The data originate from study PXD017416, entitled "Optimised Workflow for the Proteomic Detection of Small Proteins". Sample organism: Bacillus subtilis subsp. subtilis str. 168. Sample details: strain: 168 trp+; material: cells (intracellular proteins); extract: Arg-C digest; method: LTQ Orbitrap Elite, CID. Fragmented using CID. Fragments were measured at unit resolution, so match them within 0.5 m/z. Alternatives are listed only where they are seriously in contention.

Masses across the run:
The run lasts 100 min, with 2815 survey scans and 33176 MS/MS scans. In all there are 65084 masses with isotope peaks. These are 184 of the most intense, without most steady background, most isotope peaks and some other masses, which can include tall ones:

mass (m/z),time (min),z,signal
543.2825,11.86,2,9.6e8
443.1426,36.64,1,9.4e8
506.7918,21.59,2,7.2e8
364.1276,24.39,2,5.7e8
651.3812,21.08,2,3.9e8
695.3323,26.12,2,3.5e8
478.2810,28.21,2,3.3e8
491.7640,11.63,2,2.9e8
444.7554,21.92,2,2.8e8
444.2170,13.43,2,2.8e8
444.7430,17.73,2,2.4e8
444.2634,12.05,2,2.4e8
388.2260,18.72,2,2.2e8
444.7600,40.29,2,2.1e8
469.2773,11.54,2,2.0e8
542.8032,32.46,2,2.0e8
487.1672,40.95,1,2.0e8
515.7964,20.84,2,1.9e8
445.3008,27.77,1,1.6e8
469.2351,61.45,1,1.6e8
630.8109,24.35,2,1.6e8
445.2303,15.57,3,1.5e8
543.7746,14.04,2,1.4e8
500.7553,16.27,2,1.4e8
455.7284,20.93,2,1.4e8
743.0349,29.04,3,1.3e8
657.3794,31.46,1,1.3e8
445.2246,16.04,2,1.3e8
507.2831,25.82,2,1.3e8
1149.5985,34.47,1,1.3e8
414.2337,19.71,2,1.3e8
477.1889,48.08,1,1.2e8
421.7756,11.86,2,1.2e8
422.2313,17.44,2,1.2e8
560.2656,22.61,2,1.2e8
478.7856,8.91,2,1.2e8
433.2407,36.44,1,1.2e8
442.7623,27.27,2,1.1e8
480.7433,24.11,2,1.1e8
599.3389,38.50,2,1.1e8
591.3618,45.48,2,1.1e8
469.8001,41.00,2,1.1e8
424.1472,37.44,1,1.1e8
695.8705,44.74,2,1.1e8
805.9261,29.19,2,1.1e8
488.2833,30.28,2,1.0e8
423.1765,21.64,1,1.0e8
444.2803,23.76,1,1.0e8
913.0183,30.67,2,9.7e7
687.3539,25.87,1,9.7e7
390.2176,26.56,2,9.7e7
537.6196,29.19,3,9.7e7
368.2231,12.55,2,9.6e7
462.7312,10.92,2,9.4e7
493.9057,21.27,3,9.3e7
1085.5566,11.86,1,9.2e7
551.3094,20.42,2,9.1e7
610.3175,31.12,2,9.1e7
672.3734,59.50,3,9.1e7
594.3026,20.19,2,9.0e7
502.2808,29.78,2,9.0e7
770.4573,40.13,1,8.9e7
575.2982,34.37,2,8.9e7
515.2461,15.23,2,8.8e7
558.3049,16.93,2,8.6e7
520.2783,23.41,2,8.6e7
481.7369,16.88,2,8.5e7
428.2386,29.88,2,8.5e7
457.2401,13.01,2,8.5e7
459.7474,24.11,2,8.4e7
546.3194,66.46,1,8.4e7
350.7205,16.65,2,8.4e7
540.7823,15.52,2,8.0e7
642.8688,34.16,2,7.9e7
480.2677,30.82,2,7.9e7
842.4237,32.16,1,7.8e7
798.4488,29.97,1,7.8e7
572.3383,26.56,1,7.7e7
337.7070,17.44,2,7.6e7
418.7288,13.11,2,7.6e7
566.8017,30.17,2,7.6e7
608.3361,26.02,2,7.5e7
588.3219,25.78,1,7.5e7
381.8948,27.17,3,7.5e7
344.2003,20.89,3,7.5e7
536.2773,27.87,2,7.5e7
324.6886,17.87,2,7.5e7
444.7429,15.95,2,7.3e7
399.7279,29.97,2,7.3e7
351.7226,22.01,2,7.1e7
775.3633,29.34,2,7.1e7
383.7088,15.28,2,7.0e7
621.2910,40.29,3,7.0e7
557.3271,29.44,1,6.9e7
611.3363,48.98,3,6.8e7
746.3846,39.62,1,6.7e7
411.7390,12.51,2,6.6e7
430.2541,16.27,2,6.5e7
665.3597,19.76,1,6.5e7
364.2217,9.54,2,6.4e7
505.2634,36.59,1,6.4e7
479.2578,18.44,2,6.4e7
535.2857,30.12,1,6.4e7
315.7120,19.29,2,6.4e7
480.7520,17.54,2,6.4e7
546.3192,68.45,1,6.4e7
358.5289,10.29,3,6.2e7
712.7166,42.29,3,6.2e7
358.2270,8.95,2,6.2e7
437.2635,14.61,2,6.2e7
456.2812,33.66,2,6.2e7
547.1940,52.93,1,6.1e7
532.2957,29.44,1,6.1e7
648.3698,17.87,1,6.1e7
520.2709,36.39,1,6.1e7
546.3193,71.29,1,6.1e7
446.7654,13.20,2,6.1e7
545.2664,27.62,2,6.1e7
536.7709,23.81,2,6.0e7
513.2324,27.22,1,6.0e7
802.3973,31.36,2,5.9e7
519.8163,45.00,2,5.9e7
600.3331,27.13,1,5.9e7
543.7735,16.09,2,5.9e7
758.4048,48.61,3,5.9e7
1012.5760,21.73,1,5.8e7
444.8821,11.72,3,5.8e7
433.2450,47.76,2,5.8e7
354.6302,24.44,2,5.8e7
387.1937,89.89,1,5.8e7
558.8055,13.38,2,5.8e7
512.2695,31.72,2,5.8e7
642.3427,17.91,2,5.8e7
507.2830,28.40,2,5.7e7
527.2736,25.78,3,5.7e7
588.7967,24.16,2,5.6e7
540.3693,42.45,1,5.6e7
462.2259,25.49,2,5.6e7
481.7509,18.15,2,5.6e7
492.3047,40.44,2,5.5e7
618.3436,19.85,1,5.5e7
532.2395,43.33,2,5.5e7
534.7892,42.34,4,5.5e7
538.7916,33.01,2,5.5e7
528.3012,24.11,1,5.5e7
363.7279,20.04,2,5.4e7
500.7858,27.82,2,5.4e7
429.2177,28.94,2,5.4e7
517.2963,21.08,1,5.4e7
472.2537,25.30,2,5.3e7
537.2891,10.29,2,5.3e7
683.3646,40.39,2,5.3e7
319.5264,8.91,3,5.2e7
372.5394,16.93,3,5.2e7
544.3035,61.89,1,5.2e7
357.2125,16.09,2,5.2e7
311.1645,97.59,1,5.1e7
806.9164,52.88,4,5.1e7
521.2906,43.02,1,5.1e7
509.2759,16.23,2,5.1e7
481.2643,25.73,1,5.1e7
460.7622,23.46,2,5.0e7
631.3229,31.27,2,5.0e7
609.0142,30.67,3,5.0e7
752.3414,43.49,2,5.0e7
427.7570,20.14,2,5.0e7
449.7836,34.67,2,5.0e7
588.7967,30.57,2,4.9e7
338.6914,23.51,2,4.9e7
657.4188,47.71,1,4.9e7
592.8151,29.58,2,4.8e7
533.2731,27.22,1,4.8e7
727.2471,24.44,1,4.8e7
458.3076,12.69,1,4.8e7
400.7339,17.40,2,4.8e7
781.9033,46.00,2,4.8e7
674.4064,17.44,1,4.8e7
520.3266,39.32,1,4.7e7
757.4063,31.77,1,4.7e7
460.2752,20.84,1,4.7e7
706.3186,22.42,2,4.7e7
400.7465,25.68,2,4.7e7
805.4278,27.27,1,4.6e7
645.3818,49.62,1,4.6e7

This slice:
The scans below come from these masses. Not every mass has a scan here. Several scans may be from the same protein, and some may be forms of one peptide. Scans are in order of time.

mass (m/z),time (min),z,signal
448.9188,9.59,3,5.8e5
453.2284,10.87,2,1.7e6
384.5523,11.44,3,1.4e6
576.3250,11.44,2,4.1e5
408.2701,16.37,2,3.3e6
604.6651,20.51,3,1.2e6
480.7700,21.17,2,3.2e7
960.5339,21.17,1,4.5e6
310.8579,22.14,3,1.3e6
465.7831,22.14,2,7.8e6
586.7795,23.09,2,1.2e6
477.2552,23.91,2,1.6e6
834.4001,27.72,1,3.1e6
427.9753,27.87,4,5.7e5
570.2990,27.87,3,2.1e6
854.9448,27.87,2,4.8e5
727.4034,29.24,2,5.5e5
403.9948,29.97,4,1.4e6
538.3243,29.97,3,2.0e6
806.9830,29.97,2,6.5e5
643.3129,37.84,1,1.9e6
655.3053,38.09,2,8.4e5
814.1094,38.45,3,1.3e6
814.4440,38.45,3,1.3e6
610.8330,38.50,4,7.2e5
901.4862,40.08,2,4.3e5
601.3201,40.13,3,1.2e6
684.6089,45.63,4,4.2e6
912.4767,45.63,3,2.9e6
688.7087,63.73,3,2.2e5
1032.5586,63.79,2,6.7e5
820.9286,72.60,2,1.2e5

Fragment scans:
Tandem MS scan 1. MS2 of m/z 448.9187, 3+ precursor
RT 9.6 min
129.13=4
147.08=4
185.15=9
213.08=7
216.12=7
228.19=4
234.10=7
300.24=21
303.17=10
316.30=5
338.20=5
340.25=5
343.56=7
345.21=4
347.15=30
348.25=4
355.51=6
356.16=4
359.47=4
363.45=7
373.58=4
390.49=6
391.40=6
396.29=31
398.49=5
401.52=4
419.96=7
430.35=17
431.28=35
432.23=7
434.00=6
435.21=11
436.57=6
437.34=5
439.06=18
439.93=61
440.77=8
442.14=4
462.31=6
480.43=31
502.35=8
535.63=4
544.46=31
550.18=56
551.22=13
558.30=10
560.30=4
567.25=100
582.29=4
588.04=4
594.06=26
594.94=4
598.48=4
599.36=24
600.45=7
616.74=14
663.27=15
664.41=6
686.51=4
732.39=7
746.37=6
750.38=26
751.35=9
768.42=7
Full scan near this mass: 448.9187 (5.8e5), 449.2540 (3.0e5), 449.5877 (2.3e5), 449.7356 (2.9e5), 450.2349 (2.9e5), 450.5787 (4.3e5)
Likeliest peptide: SAVKC(cam)LSPAKAGR
Confidence in the match: 99%
Source protein: D-aminopeptidase (dppA, P26902)
Peak identities:
300.24 → y6(2+)
303.17 → y3
396.29 → y11(3+)
431.28 → y4
432.23 → y4+i
480.43 → y9(2+)
502.35 → y5
544.46 → y10(2+)
594.06 → y11(2+)
599.36 → y6
600.45 → y6+i
686.51 → y7
746.37 → b7

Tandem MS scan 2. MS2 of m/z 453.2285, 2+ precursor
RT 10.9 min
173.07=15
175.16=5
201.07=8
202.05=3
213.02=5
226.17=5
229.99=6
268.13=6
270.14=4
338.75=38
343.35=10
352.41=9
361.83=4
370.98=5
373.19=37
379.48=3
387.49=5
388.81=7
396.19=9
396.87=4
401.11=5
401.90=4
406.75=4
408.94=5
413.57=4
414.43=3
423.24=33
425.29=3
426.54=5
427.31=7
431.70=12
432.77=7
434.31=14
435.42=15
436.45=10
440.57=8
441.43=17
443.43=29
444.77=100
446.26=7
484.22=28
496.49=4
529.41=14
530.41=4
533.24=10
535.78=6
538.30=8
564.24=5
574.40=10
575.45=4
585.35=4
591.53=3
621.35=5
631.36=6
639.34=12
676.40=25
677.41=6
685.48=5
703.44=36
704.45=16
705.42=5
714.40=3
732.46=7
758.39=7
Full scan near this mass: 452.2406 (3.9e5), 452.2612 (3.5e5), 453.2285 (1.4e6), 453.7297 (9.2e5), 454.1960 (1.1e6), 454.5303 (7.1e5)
Likeliest peptide: NDFRPKE
Confidence in the match: 98%
Source protein: Uncharacterized protein YabR (yabR, P37560)
Peak identities:
213.02 → b2-17
229.99 → b2
338.75 → y5(2+)
373.19 → y3
396.19 → y6(2+)
529.41 → y4
530.41 → y4+i
533.24 → b4
676.40 → y5
677.41 → y5+i
758.39 → b6

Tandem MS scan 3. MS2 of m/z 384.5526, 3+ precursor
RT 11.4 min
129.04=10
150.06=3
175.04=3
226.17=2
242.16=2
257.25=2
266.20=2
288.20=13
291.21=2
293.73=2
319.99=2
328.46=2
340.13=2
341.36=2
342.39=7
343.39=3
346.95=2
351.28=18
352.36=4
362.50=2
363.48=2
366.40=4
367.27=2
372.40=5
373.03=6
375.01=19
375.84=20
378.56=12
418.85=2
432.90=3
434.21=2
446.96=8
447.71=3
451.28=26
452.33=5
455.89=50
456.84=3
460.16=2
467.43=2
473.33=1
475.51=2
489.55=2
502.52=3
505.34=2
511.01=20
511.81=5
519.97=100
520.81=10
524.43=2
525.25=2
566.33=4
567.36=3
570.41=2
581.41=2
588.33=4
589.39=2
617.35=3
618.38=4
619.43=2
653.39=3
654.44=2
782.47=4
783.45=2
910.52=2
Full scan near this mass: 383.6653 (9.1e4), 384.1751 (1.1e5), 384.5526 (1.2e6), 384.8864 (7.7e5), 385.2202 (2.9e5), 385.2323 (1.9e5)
Likeliest peptide: IKKESDYLR
Confidence in the match: 99%
Source protein: Sulfite reductase [NADPH] hemoprotein beta-component (cysI, O32213)
Peak identities:
175.04 → y1
226.17 → y3(2+)
242.16 → b2
288.20 → y2
351.28 → b6(2+)
378.56 → prec-18(3+)
432.90 → b7(2+)
446.96 → y7-18(2+)
451.28 → y3
452.33 → y3+i
455.89 → y7(2+)
511.01 → y8-18(2+)
519.97 → y8(2+)
566.33 → y4
653.39 → y5
782.47 → y6
783.45 → y6+i
910.52 → y7

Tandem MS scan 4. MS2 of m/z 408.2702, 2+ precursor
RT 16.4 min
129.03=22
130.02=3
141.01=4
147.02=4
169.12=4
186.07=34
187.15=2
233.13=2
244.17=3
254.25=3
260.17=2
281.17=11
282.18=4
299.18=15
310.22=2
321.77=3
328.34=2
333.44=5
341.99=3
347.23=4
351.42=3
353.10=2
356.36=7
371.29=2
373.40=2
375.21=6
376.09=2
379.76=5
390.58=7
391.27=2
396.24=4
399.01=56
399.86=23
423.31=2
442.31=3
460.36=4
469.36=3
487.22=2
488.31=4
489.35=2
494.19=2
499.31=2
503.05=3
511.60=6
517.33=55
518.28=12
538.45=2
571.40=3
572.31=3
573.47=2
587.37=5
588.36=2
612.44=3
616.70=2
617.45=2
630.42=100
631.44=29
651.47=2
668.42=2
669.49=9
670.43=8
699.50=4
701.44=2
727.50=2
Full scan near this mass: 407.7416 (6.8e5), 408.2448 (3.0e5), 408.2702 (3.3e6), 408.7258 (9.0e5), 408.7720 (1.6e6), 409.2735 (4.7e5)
Likeliest peptide: GKIGLSIK
Confidence in the match: 99%
Source protein: Uncharacterized protein YabR (yabR, P37560)
Peak identities:
129.03 → y1-18
147.02 → y1
169.12 → b2-17
186.07 → b2
260.17 → y2
281.17 → b3-18
299.18 → b3
347.23 → y3
356.36 → b4
379.76 → y7(2+)
399.01 → prec-18(2+)
442.31 → y4-18
460.36 → y4
469.36 → b5
517.33 → y5
518.28 → y5+i
612.44 → y6-18
630.42 → y6
631.44 → y6+i
669.49 → b7

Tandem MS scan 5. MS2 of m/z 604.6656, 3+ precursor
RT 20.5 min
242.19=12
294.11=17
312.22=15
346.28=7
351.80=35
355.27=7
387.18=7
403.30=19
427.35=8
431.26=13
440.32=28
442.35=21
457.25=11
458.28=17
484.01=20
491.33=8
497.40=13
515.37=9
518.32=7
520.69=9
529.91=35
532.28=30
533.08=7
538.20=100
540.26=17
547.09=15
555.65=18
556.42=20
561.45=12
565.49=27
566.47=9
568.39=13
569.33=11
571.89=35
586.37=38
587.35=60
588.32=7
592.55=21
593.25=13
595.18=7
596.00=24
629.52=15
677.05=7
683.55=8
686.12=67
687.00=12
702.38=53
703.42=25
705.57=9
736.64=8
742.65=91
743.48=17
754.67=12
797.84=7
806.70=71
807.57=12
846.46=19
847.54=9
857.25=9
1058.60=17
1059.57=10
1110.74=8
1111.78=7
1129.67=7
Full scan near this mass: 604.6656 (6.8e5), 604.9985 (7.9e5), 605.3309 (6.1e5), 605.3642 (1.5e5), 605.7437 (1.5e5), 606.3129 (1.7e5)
Likeliest peptide: VTKILKAPDGSPSDVER
Confidence in the match: 99%
Source protein: Sulfite reductase [NADPH] hemoprotein beta-component (cysI, O32213)
Peak identities:
312.22 → b3-17
351.80 → y6(2+)
403.30 → y3
442.35 → b4
484.01 → b9(2+)
518.32 → y4
529.91 → y10(2+)
538.20 → y15(3+)
547.09 → b11-18(2+) or b16(3+)
565.49 → y11(2+)
571.89 → y16(3+)
587.35 → y5-18
629.52 → y12(2+)
677.05 → y13-18(2+)
683.55 → b6
686.12 → y13(2+)
702.38 → y6
703.42 → y6+i
705.57 → b14(2+)
736.64 → b7-18
742.65 → y14(2+)
754.67 → b7
806.70 → y15(2+)
846.46 → y8
847.54 → y8+i
857.25 → y16(2+)
1058.60 → y10
1059.57 → y10+i
1110.74 → b11
1111.78 → b11+i
1129.67 → y11

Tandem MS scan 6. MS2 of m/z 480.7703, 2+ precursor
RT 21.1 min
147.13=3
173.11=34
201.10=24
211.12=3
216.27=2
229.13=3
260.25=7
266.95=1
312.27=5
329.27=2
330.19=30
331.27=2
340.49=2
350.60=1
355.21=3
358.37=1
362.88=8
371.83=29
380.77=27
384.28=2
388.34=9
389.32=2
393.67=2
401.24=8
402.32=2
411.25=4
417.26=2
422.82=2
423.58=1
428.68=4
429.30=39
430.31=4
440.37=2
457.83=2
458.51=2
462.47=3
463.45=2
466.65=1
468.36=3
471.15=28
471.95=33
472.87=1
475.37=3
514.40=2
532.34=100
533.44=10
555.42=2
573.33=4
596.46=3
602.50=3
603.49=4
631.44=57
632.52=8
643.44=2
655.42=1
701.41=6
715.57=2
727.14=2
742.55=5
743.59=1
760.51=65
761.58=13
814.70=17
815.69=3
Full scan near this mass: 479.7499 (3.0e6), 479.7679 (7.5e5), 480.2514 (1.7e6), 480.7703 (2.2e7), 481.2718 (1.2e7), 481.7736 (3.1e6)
Likeliest peptide: SIEVGSKLQ
Confidence in the match: 99%
Source protein: Uncharacterized protein YabR (yabR, P37560)
Peak identities:
147.13 → y1
173.11 → a2
201.10 → b2
260.25 → y2
312.27 → b3-18
330.19 → b3
371.83 → y7-18(2+)
380.77 → y7(2+)
388.34 → y3
389.32 → y3+i
401.24 → a4
411.25 → b4-18
429.30 → b4
430.31 → b4+i
468.36 → b5-18
471.95 → prec-18(2+)
475.37 → y4
532.34 → y5
533.44 → y5+i
573.33 → b6
631.44 → y6
632.52 → y6+i
701.41 → b7
742.55 → y7-18
743.59 → y7-18+i
760.51 → y7
761.58 → y7+i
814.70 → b8
815.69 → b8+i

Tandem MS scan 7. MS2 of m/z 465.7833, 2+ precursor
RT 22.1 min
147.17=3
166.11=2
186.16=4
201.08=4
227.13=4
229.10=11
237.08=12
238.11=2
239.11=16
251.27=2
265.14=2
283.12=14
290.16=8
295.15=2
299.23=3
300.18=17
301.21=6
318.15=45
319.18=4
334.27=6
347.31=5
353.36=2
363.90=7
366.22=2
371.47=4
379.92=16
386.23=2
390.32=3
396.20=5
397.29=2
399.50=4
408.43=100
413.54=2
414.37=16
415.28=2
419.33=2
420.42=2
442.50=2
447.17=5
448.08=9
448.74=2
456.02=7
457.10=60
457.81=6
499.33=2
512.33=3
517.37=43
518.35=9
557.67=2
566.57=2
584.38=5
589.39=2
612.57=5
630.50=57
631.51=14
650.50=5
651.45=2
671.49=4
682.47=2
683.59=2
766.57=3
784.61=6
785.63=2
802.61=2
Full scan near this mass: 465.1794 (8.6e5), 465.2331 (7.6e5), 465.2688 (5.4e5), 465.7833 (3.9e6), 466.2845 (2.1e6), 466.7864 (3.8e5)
Relative to scan 4, this peptide measures about 115.03 Da heavier. The peaks in common include scan 4's y1, y3, y5, y6 and y7(2+). Shifted by that mass: that scan's b2 to 301.21 (b3 here), b3 to 414.37 (b4 here), b5 to 584.38 (b6 here), b7 to 784.61 (b8 here).
Likeliest peptide: DGKIGLSIK
Confidence in the match: 99%
Source protein: Uncharacterized protein YabR (yabR, P37560)
Peak identities:
147.17 → y1
283.12 → b3-18
301.21 → b3
347.31 → y3
379.92 → y7(2+)
396.20 → b4-18
408.43 → y8(2+)
414.37 → b4
415.28 → b4+i
457.10 → prec-18(2+)
517.37 → y5
518.35 → y5+i
584.38 → b6
612.57 → y6-18
630.50 → y6
631.51 → y6+i
671.49 → b7
766.57 → b8-18
784.61 → b8
785.63 → b8+i

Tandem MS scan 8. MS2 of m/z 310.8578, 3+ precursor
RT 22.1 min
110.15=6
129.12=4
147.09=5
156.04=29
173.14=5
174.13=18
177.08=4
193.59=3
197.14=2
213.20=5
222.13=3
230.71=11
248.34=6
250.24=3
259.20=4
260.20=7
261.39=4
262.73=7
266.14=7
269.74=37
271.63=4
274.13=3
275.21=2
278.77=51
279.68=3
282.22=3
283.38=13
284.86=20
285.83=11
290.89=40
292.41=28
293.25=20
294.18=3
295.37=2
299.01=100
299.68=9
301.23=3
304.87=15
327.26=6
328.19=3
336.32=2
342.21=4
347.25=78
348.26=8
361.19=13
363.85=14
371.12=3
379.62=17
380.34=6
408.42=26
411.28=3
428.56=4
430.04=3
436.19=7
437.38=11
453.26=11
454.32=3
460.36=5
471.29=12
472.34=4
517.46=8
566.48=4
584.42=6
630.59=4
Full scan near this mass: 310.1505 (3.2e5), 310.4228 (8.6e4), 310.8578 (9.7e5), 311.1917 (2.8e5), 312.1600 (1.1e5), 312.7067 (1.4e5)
Same neutral mass as scan 7, at another charge and at about the same time. Shared peaks include scan 7's b3, b6, y1, y3, y5, y7(2+) and y8(2+).
Likeliest peptide: DGKIGLSIK
Confidence in the match: 99%
Source protein: Uncharacterized protein YabR (yabR, P37560)
Peak identities:
147.09 → y1
173.14 → b2
174.13 → y3(2+)
230.71 → y4(2+)
260.20 → y2
301.23 → b3
304.87 → prec-18(3+)
347.25 → y3
379.62 → y7(2+)
408.42 → y8(2+)
453.26 → b5-18
454.32 → b5-18+i
460.36 → y4
471.29 → b5
472.34 → b5+i
517.46 → y5
584.42 → b6

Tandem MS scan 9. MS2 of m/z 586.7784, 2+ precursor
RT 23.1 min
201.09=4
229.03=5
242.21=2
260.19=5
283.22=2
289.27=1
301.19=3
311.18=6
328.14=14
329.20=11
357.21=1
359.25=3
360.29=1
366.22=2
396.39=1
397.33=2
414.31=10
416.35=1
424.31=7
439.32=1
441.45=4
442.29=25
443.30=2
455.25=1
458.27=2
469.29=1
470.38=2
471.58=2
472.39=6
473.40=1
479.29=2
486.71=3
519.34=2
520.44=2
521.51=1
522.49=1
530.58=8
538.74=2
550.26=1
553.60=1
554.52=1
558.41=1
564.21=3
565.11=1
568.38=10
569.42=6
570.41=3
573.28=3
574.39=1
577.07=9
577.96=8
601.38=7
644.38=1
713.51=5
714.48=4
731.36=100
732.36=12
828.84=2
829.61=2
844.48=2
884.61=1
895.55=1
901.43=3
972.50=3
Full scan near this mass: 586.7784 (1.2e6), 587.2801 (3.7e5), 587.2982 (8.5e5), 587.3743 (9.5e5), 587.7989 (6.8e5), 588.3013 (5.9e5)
Likeliest peptide: ISAGIPDDDNR
Confidence in the match: 99%
Source protein: Sulfite reductase [NADPH] hemoprotein beta-component (cysI, O32213)
Peak identities:
201.09 → b2
301.19 → a4
311.18 → b4-18
329.20 → b4
424.31 → b5-18
442.29 → b5
443.30 → b5+i
486.71 → y9(2+)
530.58 → y10(2+)
731.36 → y6
732.36 → y6+i
901.43 → y8
972.50 → y9

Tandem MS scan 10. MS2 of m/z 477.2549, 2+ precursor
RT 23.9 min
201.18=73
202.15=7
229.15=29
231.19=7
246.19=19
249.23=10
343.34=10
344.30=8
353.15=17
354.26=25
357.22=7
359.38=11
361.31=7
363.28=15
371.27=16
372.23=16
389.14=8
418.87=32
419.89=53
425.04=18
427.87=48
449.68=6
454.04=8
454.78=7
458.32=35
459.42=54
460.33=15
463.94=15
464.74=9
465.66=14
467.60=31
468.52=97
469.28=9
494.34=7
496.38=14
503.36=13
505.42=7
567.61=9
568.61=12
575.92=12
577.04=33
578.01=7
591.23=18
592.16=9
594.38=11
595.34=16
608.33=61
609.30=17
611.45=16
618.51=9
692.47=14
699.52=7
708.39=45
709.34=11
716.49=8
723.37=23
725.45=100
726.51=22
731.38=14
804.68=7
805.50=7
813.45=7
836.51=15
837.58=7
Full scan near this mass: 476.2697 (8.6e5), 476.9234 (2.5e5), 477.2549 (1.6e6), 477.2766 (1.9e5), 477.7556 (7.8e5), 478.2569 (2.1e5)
Likeliest peptide: DINDHLKV
Confidence in the match: 99%
Source protein: Uncharacterized protein YabR (yabR, P37560)
Peak identities:
201.18 → a2
229.15 → b2
246.19 → y2
343.34 → b3
359.38 → y3
363.28 → y6(2+)
418.87 → b7(2+)
419.89 → y7(2+)
458.32 → b4
468.52 → prec-18(2+)
496.38 → y4
594.38 → y5-17
595.34 → b5
611.45 → y5
708.39 → b6
709.34 → b6+i
725.45 → y6
726.51 → y6+i
836.51 → b7
837.58 → b7+i

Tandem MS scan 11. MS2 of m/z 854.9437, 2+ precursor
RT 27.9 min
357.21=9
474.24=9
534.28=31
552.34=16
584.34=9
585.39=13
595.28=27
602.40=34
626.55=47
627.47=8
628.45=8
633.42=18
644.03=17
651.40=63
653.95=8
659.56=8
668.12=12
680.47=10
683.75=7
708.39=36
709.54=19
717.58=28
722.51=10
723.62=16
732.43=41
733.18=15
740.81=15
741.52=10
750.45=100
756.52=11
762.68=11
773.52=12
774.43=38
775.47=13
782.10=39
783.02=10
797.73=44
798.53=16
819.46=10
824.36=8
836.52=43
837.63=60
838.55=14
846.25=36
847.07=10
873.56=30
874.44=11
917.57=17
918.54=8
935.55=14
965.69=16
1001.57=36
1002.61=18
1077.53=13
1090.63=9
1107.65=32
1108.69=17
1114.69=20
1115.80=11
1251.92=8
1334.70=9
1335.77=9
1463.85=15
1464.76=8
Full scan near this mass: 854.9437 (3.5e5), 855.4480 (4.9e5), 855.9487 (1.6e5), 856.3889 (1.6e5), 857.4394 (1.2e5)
Against scan 10, this peptide measures about 755.38 Da heavier. The peaks in common include that scan's b5, b6 and b7. Moved by the same mass, divided by the ion's charge: that scan's y2 to 1001.57 (y9 here), y3 to 1114.69 (y10 here), y7(2+) to 797.73 (y14(2+) here).
Likeliest peptide: DINDHLKVGDQVEVK
Confidence in the match: 99%
Source protein: Uncharacterized protein YabR (yabR, P37560)
Peak identities:
474.24 → y4
584.34 → y5-18
585.39 → y5-17
595.28 → b5
602.40 → y5
626.55 → y11(2+)
668.12 → b12(2+)
680.47 → a6
683.75 → y12(2+)
708.39 → b6
709.54 → b6+i
717.58 → y6
732.43 → b13(2+)
774.43 → y7
775.47 → y7+i
782.10 → b14(2+)
797.73 → y14(2+)
819.46 → b7-17
836.52 → b7
846.25 → prec-18(2+)
873.56 → y8
874.44 → y8+i
917.57 → b8-18
935.55 → b8
1001.57 → y9
1002.61 → y9+i
1090.63 → b10-17
1107.65 → b10
1108.69 → b10+i
1114.69 → y10
1115.80 → y10+i
1334.70 → b12
1335.77 → b12+i
1463.85 → b13
1464.76 → b13+i

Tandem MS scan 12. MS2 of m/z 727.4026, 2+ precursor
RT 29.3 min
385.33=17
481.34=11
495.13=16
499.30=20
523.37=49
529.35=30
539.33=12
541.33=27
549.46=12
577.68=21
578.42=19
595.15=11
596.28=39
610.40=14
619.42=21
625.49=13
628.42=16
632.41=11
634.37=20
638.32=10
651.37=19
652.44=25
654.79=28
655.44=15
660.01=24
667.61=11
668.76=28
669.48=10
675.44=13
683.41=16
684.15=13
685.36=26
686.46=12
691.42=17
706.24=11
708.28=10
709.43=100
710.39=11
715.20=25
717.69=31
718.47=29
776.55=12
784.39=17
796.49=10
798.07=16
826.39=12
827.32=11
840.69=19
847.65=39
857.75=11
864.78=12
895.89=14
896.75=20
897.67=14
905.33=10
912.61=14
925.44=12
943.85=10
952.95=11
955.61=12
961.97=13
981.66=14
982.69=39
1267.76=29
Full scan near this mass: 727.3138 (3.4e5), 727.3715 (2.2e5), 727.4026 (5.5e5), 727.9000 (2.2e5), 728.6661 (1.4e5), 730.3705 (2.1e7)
Likeliest peptide: EKQIDLVVGPEAR
Confidence in the match: 90%
Source protein: Adenine phosphoribosyltransferase (apt, O34443)
Peak identities:
481.34 → b4-18
499.30 → b4
529.35 → y5
596.28 → b5-18
610.40 → y6-18
628.42 → y6
709.43 → b6-18
710.39 → b6-18+i
826.39 → b7
840.69 → y8
925.44 → b8
955.61 → y9
982.69 → b9

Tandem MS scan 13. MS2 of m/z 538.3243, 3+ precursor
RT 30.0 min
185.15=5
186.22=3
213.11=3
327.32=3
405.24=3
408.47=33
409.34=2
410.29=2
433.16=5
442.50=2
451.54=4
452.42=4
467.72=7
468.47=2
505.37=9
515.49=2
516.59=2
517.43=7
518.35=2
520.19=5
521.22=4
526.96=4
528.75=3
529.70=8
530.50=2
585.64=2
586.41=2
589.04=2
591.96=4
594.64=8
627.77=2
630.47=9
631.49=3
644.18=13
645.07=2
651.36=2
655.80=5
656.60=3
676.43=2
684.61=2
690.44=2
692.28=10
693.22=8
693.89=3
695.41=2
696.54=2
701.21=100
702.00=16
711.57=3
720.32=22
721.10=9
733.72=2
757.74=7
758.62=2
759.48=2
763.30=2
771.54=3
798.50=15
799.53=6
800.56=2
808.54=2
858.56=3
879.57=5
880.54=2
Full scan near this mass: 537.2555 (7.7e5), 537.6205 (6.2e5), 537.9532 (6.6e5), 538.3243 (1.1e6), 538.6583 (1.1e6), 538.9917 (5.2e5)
Relative to scan 7, the neutral mass is about 682.40 Da heavier. Recurring here: scan 7's y5, y6 and y8(2+).
Likeliest peptide: VINVEKDGKIGLSIK
Confidence in the match: 99%
Source protein: Uncharacterized protein YabR (yabR, P37560)
Peak identities:
185.15 → a2
213.11 → b2
327.32 → b3
408.47 → y8(2+)
505.37 → y14(3+)
517.43 → y5
518.35 → y5+i
529.70 → y10(2+)
594.64 → y11(2+)
630.47 → y6
631.49 → y6+i
644.18 → y12(2+)
692.28 → y13-18(2+) or y13-17(2+)
701.21 → y13(2+)
757.74 → y14(2+)
798.50 → b7
799.53 → b7+i

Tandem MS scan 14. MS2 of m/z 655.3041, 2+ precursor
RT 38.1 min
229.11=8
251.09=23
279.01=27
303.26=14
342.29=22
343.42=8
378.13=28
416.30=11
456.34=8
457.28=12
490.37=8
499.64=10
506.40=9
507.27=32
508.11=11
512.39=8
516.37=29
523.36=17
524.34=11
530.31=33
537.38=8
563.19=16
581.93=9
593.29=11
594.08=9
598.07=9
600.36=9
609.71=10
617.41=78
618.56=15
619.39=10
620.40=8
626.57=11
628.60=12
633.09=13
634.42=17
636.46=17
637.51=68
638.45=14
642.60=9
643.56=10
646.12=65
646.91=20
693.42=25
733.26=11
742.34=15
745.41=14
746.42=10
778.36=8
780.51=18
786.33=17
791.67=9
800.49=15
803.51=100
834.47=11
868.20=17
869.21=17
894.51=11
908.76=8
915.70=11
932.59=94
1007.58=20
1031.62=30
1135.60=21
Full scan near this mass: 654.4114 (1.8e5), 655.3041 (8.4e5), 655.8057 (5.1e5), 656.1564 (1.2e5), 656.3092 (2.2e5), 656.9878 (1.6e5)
Likeliest peptide: DYVEWSNLQR
Confidence in the match: 90%
Source protein: Sulfur carrier protein ThiS adenylyltransferase (thiF, O31619) (or a close relative)
Peak identities:
303.26 → y2
378.13 → b3
416.30 → y3
490.37 → b4-17
507.27 → b4
508.11 → b4+i
512.39 → y4-18
516.37 → y8(2+)
530.31 → y4
598.07 → y9(2+)
600.36 → y5-17
617.41 → y5
618.56 → y5+i
646.12 → prec-18(2+)
693.42 → b5
780.51 → b6
803.51 → y6
894.51 → b7
932.59 → y7
1007.58 → b8
1031.62 → y8
1135.60 → b9

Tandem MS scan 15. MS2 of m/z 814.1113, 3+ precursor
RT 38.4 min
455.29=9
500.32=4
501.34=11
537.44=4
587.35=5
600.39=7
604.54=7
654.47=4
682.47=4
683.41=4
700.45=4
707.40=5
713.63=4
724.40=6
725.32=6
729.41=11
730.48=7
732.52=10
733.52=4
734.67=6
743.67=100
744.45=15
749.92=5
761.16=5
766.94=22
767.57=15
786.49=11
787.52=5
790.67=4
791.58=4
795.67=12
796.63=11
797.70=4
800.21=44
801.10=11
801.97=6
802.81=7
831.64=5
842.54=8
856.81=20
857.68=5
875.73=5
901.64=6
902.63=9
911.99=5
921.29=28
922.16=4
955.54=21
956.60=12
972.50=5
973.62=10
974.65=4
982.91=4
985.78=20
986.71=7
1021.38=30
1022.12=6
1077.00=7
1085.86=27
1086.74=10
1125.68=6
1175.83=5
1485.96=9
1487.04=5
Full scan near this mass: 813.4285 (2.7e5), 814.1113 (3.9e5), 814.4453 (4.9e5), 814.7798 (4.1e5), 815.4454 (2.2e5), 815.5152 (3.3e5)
Likeliest peptide: AAKEAEELIPNVTTAAVKQTISR
Confidence in the match: 99%
Source protein: D-aminopeptidase (dppA, P26902)
Peak identities:
587.35 → y5-17
600.39 → b6
604.54 → y5
729.41 → b7
730.48 → b7+i
732.52 → y6
733.52 → y6+i
743.67 → y14(2+)
766.94 → y21(3+)
800.21 → y15(2+)
831.64 → y7
842.54 → b8
856.81 → y16(2+)
902.63 → y8
921.29 → y17(2+)
955.54 → b9
973.62 → y9
974.65 → y9+i
985.78 → y18(2+)
1021.38 → y19(2+)
1085.86 → y20(2+)
1175.83 → y11
1485.96 → y14
1487.04 → y14+i

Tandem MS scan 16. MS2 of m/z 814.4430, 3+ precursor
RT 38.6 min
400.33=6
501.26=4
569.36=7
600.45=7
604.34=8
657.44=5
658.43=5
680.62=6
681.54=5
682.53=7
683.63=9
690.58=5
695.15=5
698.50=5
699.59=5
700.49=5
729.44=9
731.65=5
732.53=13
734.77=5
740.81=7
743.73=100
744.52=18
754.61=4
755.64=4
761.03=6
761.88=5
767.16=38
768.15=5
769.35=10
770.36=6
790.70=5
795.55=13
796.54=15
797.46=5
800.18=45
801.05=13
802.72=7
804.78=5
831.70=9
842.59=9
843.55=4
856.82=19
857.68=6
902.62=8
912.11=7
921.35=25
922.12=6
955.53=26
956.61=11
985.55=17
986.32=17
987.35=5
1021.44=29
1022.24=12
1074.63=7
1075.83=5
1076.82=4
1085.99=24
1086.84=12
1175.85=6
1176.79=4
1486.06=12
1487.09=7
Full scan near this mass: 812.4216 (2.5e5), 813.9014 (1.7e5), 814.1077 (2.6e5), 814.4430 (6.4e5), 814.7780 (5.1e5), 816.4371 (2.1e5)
Against scan 15, the neutral mass is about 1.00 Da heavier. Shared peaks include scan 15's y7, y8, y11, y14(2+), y15(2+), y19(2+), y20(2+) and y21(3+).
Likeliest peptide: AAKEAEELIPN(deam)VTTAAVKQTISR
Confidence in the match: 85%
Source protein: D-aminopeptidase (dppA, P26902)
Peak identities:
400.33 → b4
600.45 → b6
604.34 → y5
729.44 → b7
732.53 → y6
743.73 → y14(2+)
767.16 → y21(3+)
800.18 → y15(2+)
831.70 → y7
842.59 → b8
843.55 → b8+i
902.62 → y8
955.53 → b9
956.61 → b9+i
986.32 → y18(2+)
1021.44 → y19(2+)
1074.63 → y10
1085.99 → y20(2+)
1175.85 → y11
1176.79 → y11+i

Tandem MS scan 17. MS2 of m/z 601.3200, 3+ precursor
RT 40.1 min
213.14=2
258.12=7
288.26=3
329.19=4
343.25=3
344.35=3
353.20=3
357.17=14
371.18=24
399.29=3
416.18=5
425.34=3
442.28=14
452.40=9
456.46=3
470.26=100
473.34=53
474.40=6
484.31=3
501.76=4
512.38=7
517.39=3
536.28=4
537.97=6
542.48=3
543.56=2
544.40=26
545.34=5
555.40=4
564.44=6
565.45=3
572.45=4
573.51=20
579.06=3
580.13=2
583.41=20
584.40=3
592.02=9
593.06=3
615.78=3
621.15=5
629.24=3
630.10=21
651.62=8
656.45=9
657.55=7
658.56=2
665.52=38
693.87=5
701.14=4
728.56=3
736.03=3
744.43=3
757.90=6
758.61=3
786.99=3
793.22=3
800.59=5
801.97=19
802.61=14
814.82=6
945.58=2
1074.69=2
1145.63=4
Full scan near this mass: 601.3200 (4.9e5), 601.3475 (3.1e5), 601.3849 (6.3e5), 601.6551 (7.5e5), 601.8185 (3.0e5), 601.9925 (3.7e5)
Likeliest peptide: SSITKEADLEALAGQLR
Confidence in the match: 99%
Source protein: Sulfur carrier protein ThiS adenylyltransferase (thiF, O31619)
Peak identities:
371.18 → b4-18
399.29 → y3-17
416.18 → y3
473.34 → y4
474.40 → y4+i
517.39 → b5
544.40 → y5
545.34 → y5+i
573.51 → b11(2+)
579.06 → y11(2+)
630.10 → b12(2+)
656.45 → b13-18(2+)
665.52 → b13(2+)
728.56 → y7
945.58 → b9
1074.69 → b10
1145.63 → b11

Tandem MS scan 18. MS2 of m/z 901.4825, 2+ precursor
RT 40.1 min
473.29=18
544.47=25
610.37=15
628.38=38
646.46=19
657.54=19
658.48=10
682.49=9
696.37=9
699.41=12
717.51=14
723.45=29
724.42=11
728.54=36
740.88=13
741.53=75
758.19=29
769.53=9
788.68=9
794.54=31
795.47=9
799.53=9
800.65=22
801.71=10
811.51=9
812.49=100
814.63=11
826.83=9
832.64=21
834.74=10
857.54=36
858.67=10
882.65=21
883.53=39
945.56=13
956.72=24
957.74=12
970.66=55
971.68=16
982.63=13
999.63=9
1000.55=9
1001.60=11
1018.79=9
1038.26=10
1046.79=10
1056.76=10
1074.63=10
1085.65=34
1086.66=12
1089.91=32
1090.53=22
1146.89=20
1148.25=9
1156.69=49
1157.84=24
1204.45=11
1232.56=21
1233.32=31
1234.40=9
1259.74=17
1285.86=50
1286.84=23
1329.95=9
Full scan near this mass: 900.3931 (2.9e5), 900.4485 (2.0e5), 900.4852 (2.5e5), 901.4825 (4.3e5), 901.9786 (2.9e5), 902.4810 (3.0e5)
Same neutral mass as scan 17, at another charge and at about the same time. Recurring here: that scan's b9, b10, y4, y5 and y7.
Likeliest peptide: SSITKEADLEALAGQLR
Confidence in the match: 99%
Source protein: Sulfur carrier protein ThiS adenylyltransferase (thiF, O31619)
Peak identities:
473.29 → y4
544.47 → y5
628.38 → b6-18
646.46 → b6
657.54 → y6
658.48 → y6+i
699.41 → b7-18
717.51 → b7
728.54 → y7
758.19 → y14(2+) or b15(2+)
857.54 → y8
858.67 → y8+i
945.56 → b9
970.66 → y9
971.68 → y9+i
1074.63 → b10
1085.65 → y10
1086.66 → y10+i
1156.69 → y11
1157.84 → y11+i
1285.86 → y12
1286.84 → y12+i

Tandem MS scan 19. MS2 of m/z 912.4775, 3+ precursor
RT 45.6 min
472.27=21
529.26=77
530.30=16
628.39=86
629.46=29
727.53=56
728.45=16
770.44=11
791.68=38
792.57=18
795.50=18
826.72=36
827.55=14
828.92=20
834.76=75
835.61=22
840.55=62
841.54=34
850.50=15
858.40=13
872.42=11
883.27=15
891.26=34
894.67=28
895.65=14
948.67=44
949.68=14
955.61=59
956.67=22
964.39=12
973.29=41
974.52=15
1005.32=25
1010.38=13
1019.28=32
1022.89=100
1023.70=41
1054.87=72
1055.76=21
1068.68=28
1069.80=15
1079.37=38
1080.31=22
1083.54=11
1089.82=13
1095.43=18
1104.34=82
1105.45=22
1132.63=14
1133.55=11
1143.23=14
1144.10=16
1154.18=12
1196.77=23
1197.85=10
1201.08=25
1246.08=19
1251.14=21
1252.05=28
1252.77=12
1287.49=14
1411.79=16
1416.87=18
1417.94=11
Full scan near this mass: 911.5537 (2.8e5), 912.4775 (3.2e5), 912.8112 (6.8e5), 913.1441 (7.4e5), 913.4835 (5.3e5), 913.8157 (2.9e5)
Relative to scan 12, the neutral mass is about 1281.62 Da heavier. Shared peaks include scan 12's y5, y6, y8 and y9.
Likeliest peptide: YATDQIVEYAKEKQIDLVVGPEAR
Confidence in the match: 99%
Source protein: Adenine phosphoribosyltransferase (apt, O34443)
Peak identities:
472.27 → y4
529.26 → y5
530.30 → y5+i
628.39 → y6
629.46 → y6+i
727.53 → y7
728.45 → y7+i
770.44 → b13(2+)
791.68 → y14(2+)
834.76 → b14(2+) or y22(3+)
840.55 → y8
841.54 → y8+i
891.26 → b15(2+)
948.67 → b16(2+)
955.61 → y9
956.67 → y9+i
973.29 → y17(2+)
1005.32 → b17(2+)
1022.89 → y18(2+)
1054.87 → b18(2+)
1068.68 → y10
1069.80 → y10+i
1079.37 → y19(2+)
1083.54 → b9
1104.34 → b19(2+)
1132.63 → b20(2+)
1143.23 → y20(2+)
1196.77 → y11
1197.85 → y11+i
1251.14 → y22(2+)
1411.79 → b12

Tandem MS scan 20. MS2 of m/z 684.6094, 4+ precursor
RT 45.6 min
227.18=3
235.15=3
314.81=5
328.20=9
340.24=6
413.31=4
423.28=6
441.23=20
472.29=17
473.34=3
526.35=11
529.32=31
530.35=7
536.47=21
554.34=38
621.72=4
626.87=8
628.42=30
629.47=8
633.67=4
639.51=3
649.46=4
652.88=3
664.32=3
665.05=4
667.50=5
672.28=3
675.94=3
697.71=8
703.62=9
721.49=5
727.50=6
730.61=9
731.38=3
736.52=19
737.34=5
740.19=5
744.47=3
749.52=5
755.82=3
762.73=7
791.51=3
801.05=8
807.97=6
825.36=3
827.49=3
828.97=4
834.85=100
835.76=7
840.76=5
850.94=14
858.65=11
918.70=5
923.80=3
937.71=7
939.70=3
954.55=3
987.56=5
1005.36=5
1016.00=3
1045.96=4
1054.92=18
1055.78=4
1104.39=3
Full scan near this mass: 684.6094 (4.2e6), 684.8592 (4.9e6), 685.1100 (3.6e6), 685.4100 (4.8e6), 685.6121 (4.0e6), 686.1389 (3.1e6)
Same neutral mass as scan 19, in a different charge state and at about the same time. Shared peaks include that scan's b18(2+), y4, y5 and y6.
Likeliest peptide: YATDQIVEYAKEKQIDLVVGPEAR
Confidence in the match: 90%
Source protein: Adenine phosphoribosyltransferase (apt, O34443)
Peak identities:
235.15 → b2
472.29 → y4
473.34 → y4+i
529.32 → y5
530.35 → y5+i
628.42 → y6
629.47 → y6+i
703.62 → b18(3+)
736.52 → b19(3+)
834.85 → b14(2+) or y22(3+)
1054.92 → b18(2+)

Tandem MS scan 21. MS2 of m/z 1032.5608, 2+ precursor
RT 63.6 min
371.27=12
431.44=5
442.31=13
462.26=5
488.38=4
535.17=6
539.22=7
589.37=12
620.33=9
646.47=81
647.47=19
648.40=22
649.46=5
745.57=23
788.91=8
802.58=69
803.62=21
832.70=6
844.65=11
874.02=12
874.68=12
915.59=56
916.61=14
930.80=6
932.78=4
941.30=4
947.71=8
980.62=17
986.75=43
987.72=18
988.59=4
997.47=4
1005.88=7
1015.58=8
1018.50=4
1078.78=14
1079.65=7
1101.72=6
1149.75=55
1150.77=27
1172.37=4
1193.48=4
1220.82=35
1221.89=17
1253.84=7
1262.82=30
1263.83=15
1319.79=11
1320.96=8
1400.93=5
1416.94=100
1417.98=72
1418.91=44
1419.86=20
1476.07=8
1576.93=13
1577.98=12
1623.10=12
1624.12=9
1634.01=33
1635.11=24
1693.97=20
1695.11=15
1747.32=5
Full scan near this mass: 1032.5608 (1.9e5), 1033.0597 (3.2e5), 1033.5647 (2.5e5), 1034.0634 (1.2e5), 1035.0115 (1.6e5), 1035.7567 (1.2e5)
Likeliest peptide: GFIIGC(cam)PVAYALGVGFAPVR
Confidence in the match: 99%
Source protein: Adenine phosphoribosyltransferase (apt, O34443)
Peak identities:
371.27 → y3
431.44 → b4
442.31 → y4
488.38 → b5
589.37 → y5
646.47 → y6
647.47 → y6+i
648.40 → b6
649.46 → b6+i
745.57 → y7 or b7
788.91 → y15(2+)
802.58 → y8
803.62 → y8+i
844.65 → b8
874.02 → y17(2+)
915.59 → b9 or y9
930.80 → y18(2+)
986.75 → y10
987.72 → y10+i
1078.78 → b10
1079.65 → b10+i
1149.75 → y11
1150.77 → y11+i
1220.82 → y12
1221.89 → y12+i
1262.82 → b12
1263.83 → b12+i
1319.79 → b13 or y13
1400.93 → b14-18
1416.94 → y14
1417.98 → y14+i
1476.07 → b15
1576.93 → y15
1577.98 → y15+i
1623.10 → b16
1624.12 → b16+i
1634.01 → y16
1635.11 → y16+i
1693.97 → b17
1695.11 → b17+i

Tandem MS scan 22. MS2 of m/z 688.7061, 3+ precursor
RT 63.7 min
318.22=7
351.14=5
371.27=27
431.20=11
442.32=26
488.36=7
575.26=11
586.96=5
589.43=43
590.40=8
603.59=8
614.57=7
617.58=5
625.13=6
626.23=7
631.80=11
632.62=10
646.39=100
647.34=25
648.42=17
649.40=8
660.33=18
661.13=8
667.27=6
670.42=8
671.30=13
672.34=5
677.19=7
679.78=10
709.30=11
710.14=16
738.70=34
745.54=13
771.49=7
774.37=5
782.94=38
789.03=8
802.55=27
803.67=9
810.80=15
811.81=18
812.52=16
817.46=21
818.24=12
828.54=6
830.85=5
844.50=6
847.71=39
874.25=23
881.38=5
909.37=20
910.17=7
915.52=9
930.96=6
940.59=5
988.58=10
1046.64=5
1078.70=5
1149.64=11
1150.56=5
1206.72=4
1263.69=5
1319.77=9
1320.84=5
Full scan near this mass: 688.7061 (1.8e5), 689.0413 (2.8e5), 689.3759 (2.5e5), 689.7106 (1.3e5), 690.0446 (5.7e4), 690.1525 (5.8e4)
The same neutral mass as scan 21, at another charge and at about the same time. Shared peaks include scan 21's b10, y3, y4, y5, y6, y8, y15(2+) and y17(2+).
Likeliest peptide: GFIIGC(cam)PVAYALGVGFAPVR
Confidence in the match: 99%
Source protein: Adenine phosphoribosyltransferase (apt, O34443)
Peak identities:
318.22 → b3
371.27 → y3
431.20 → b4
442.32 → y4
488.36 → b5
575.26 → y11(2+) or b11(2+)
589.43 → y5
590.40 → y5+i
631.80 → b12(2+)
646.39 → y6
647.34 → y6+i
660.33 → b13(2+) or y13(2+)
709.30 → y14(2+)
710.14 → b14(2+)
738.70 → b15(2+)
745.54 → y7
789.03 → y15(2+)
802.55 → y8
803.67 → y8+i
817.46 → y16(2+)
844.50 → b8
847.71 → b17(2+)
874.25 → y17(2+)
915.52 → b9 or y9
1078.70 → b10
1149.64 → b11 or y11
1319.77 → b13 or y13

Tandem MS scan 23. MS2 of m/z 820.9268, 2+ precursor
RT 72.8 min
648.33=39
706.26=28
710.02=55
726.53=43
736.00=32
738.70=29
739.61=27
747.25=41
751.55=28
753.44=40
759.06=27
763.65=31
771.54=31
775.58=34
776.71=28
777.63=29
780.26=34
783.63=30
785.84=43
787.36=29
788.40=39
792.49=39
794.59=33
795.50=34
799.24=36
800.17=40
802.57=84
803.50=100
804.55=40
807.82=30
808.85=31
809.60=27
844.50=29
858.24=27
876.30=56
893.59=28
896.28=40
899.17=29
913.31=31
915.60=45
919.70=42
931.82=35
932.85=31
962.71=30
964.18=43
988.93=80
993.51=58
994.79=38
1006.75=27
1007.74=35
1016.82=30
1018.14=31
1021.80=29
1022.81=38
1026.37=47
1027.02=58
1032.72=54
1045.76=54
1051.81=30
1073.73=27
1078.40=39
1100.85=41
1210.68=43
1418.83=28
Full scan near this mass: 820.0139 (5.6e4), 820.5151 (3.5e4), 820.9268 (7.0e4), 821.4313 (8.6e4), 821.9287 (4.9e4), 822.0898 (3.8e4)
Compared with scan 21, the neutral mass is about 423.27 Da lighter. Shared peaks include scan 21's b6 and b8. Shifted by that mass: scan 21's y11 to 726.53 (y7 here), y14 to 993.51 (y10 here), y16 to 1210.68 (y12 here).
Likeliest peptide: GFIIGC(cam)PVAYALGVGF
Confidence in the match: 70%
Source protein: Adenine phosphoribosyltransferase (apt, O34443), if the peptide is right
Peak identities:
648.33 → b6
726.53 → y7
844.50 → b8
915.60 → b9
993.51 → y10
1210.68 → y12
1418.83 → b14

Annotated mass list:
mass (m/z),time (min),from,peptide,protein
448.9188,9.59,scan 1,SAVKC(cam)LSPAKAGR,dppA
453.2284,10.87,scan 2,NDFRPKE,yabR
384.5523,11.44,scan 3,IKKESDYLR,cysI
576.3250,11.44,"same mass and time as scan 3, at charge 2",IKKESDYLR,cysI
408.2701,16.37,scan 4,GKIGLSIK,yabR
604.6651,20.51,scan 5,VTKILKAPDGSPSDVER,cysI
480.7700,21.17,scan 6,SIEVGSKLQ,yabR
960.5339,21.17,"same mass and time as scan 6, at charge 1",SIEVGSKLQ,yabR
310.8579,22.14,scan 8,DGKIGLSIK,yabR
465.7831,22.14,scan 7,DGKIGLSIK,yabR
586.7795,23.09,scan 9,ISAGIPDDDNR,cysI
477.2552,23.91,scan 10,DINDHLKV,yabR
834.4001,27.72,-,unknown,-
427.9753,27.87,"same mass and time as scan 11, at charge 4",DINDHLKVGDQVEVK,yabR
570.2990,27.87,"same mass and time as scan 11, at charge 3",DINDHLKVGDQVEVK,yabR
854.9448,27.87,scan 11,DINDHLKVGDQVEVK,yabR
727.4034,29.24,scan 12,EKQIDLVVGPEAR,apt
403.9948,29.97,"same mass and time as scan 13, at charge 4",VINVEKDGKIGLSIK,yabR
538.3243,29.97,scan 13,VINVEKDGKIGLSIK,yabR
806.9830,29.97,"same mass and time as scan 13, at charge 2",VINVEKDGKIGLSIK,yabR
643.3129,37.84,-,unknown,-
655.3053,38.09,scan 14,DYVEWSNLQR,thiF (or a close relative)
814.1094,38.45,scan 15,AAKEAEELIPNVTTAAVKQTISR,dppA
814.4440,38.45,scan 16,AAKEAEELIPN(deam)VTTAAVKQTISR,dppA
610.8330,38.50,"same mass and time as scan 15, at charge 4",AAKEAEELIPNVTTAAVKQTISR,dppA
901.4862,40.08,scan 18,SSITKEADLEALAGQLR,thiF
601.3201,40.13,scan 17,SSITKEADLEALAGQLR,thiF
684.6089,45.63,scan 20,YATDQIVEYAKEKQIDLVVGPEAR,apt
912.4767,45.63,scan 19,YATDQIVEYAKEKQIDLVVGPEAR,apt
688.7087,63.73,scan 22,GFIIGC(cam)PVAYALGVGFAPVR,apt
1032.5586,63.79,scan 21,GFIIGC(cam)PVAYALGVGFAPVR,apt
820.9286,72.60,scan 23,GFIIGC(cam)PVAYALGVGF (uncertain),"apt, if the peptide is right"

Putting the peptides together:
- Scans 1, 15 and 16: 2 peptides of D-aminopeptidase (dppA, P26902). These scans cover residues 157-192 of its 274 residues.
- Scans 2, 4, 6, 7, 8, 10, 11 and 13: 7 peptides of Uncharacterized protein YabR (yabR, P37560). These scans cover residues 2-10, 45-74 and 86-92 of its 128 residues.
- Scans 3, 5 and 9: 3 peptides of Sulfite reductase [NADPH] hemoprotein beta-component (cysI, O32213). These scans cover residues 2-27 and 38-48 of its 571 residues.
- Scans 12, 19, 20, 21 and 22: 3 peptides of Adenine phosphoribosyltransferase (apt, O34443). These scans cover residues 35-78 of its 170 residues. Scan 23 may belong here too.
- Scans 14, 17 and 18: 2 peptides of Sulfur carrier protein ThiS adenylyltransferase (thiF, O31619). These scans cover residues 57-66 and 270-286 of its 336 residues. 1 of the peptides could also come from a close relative.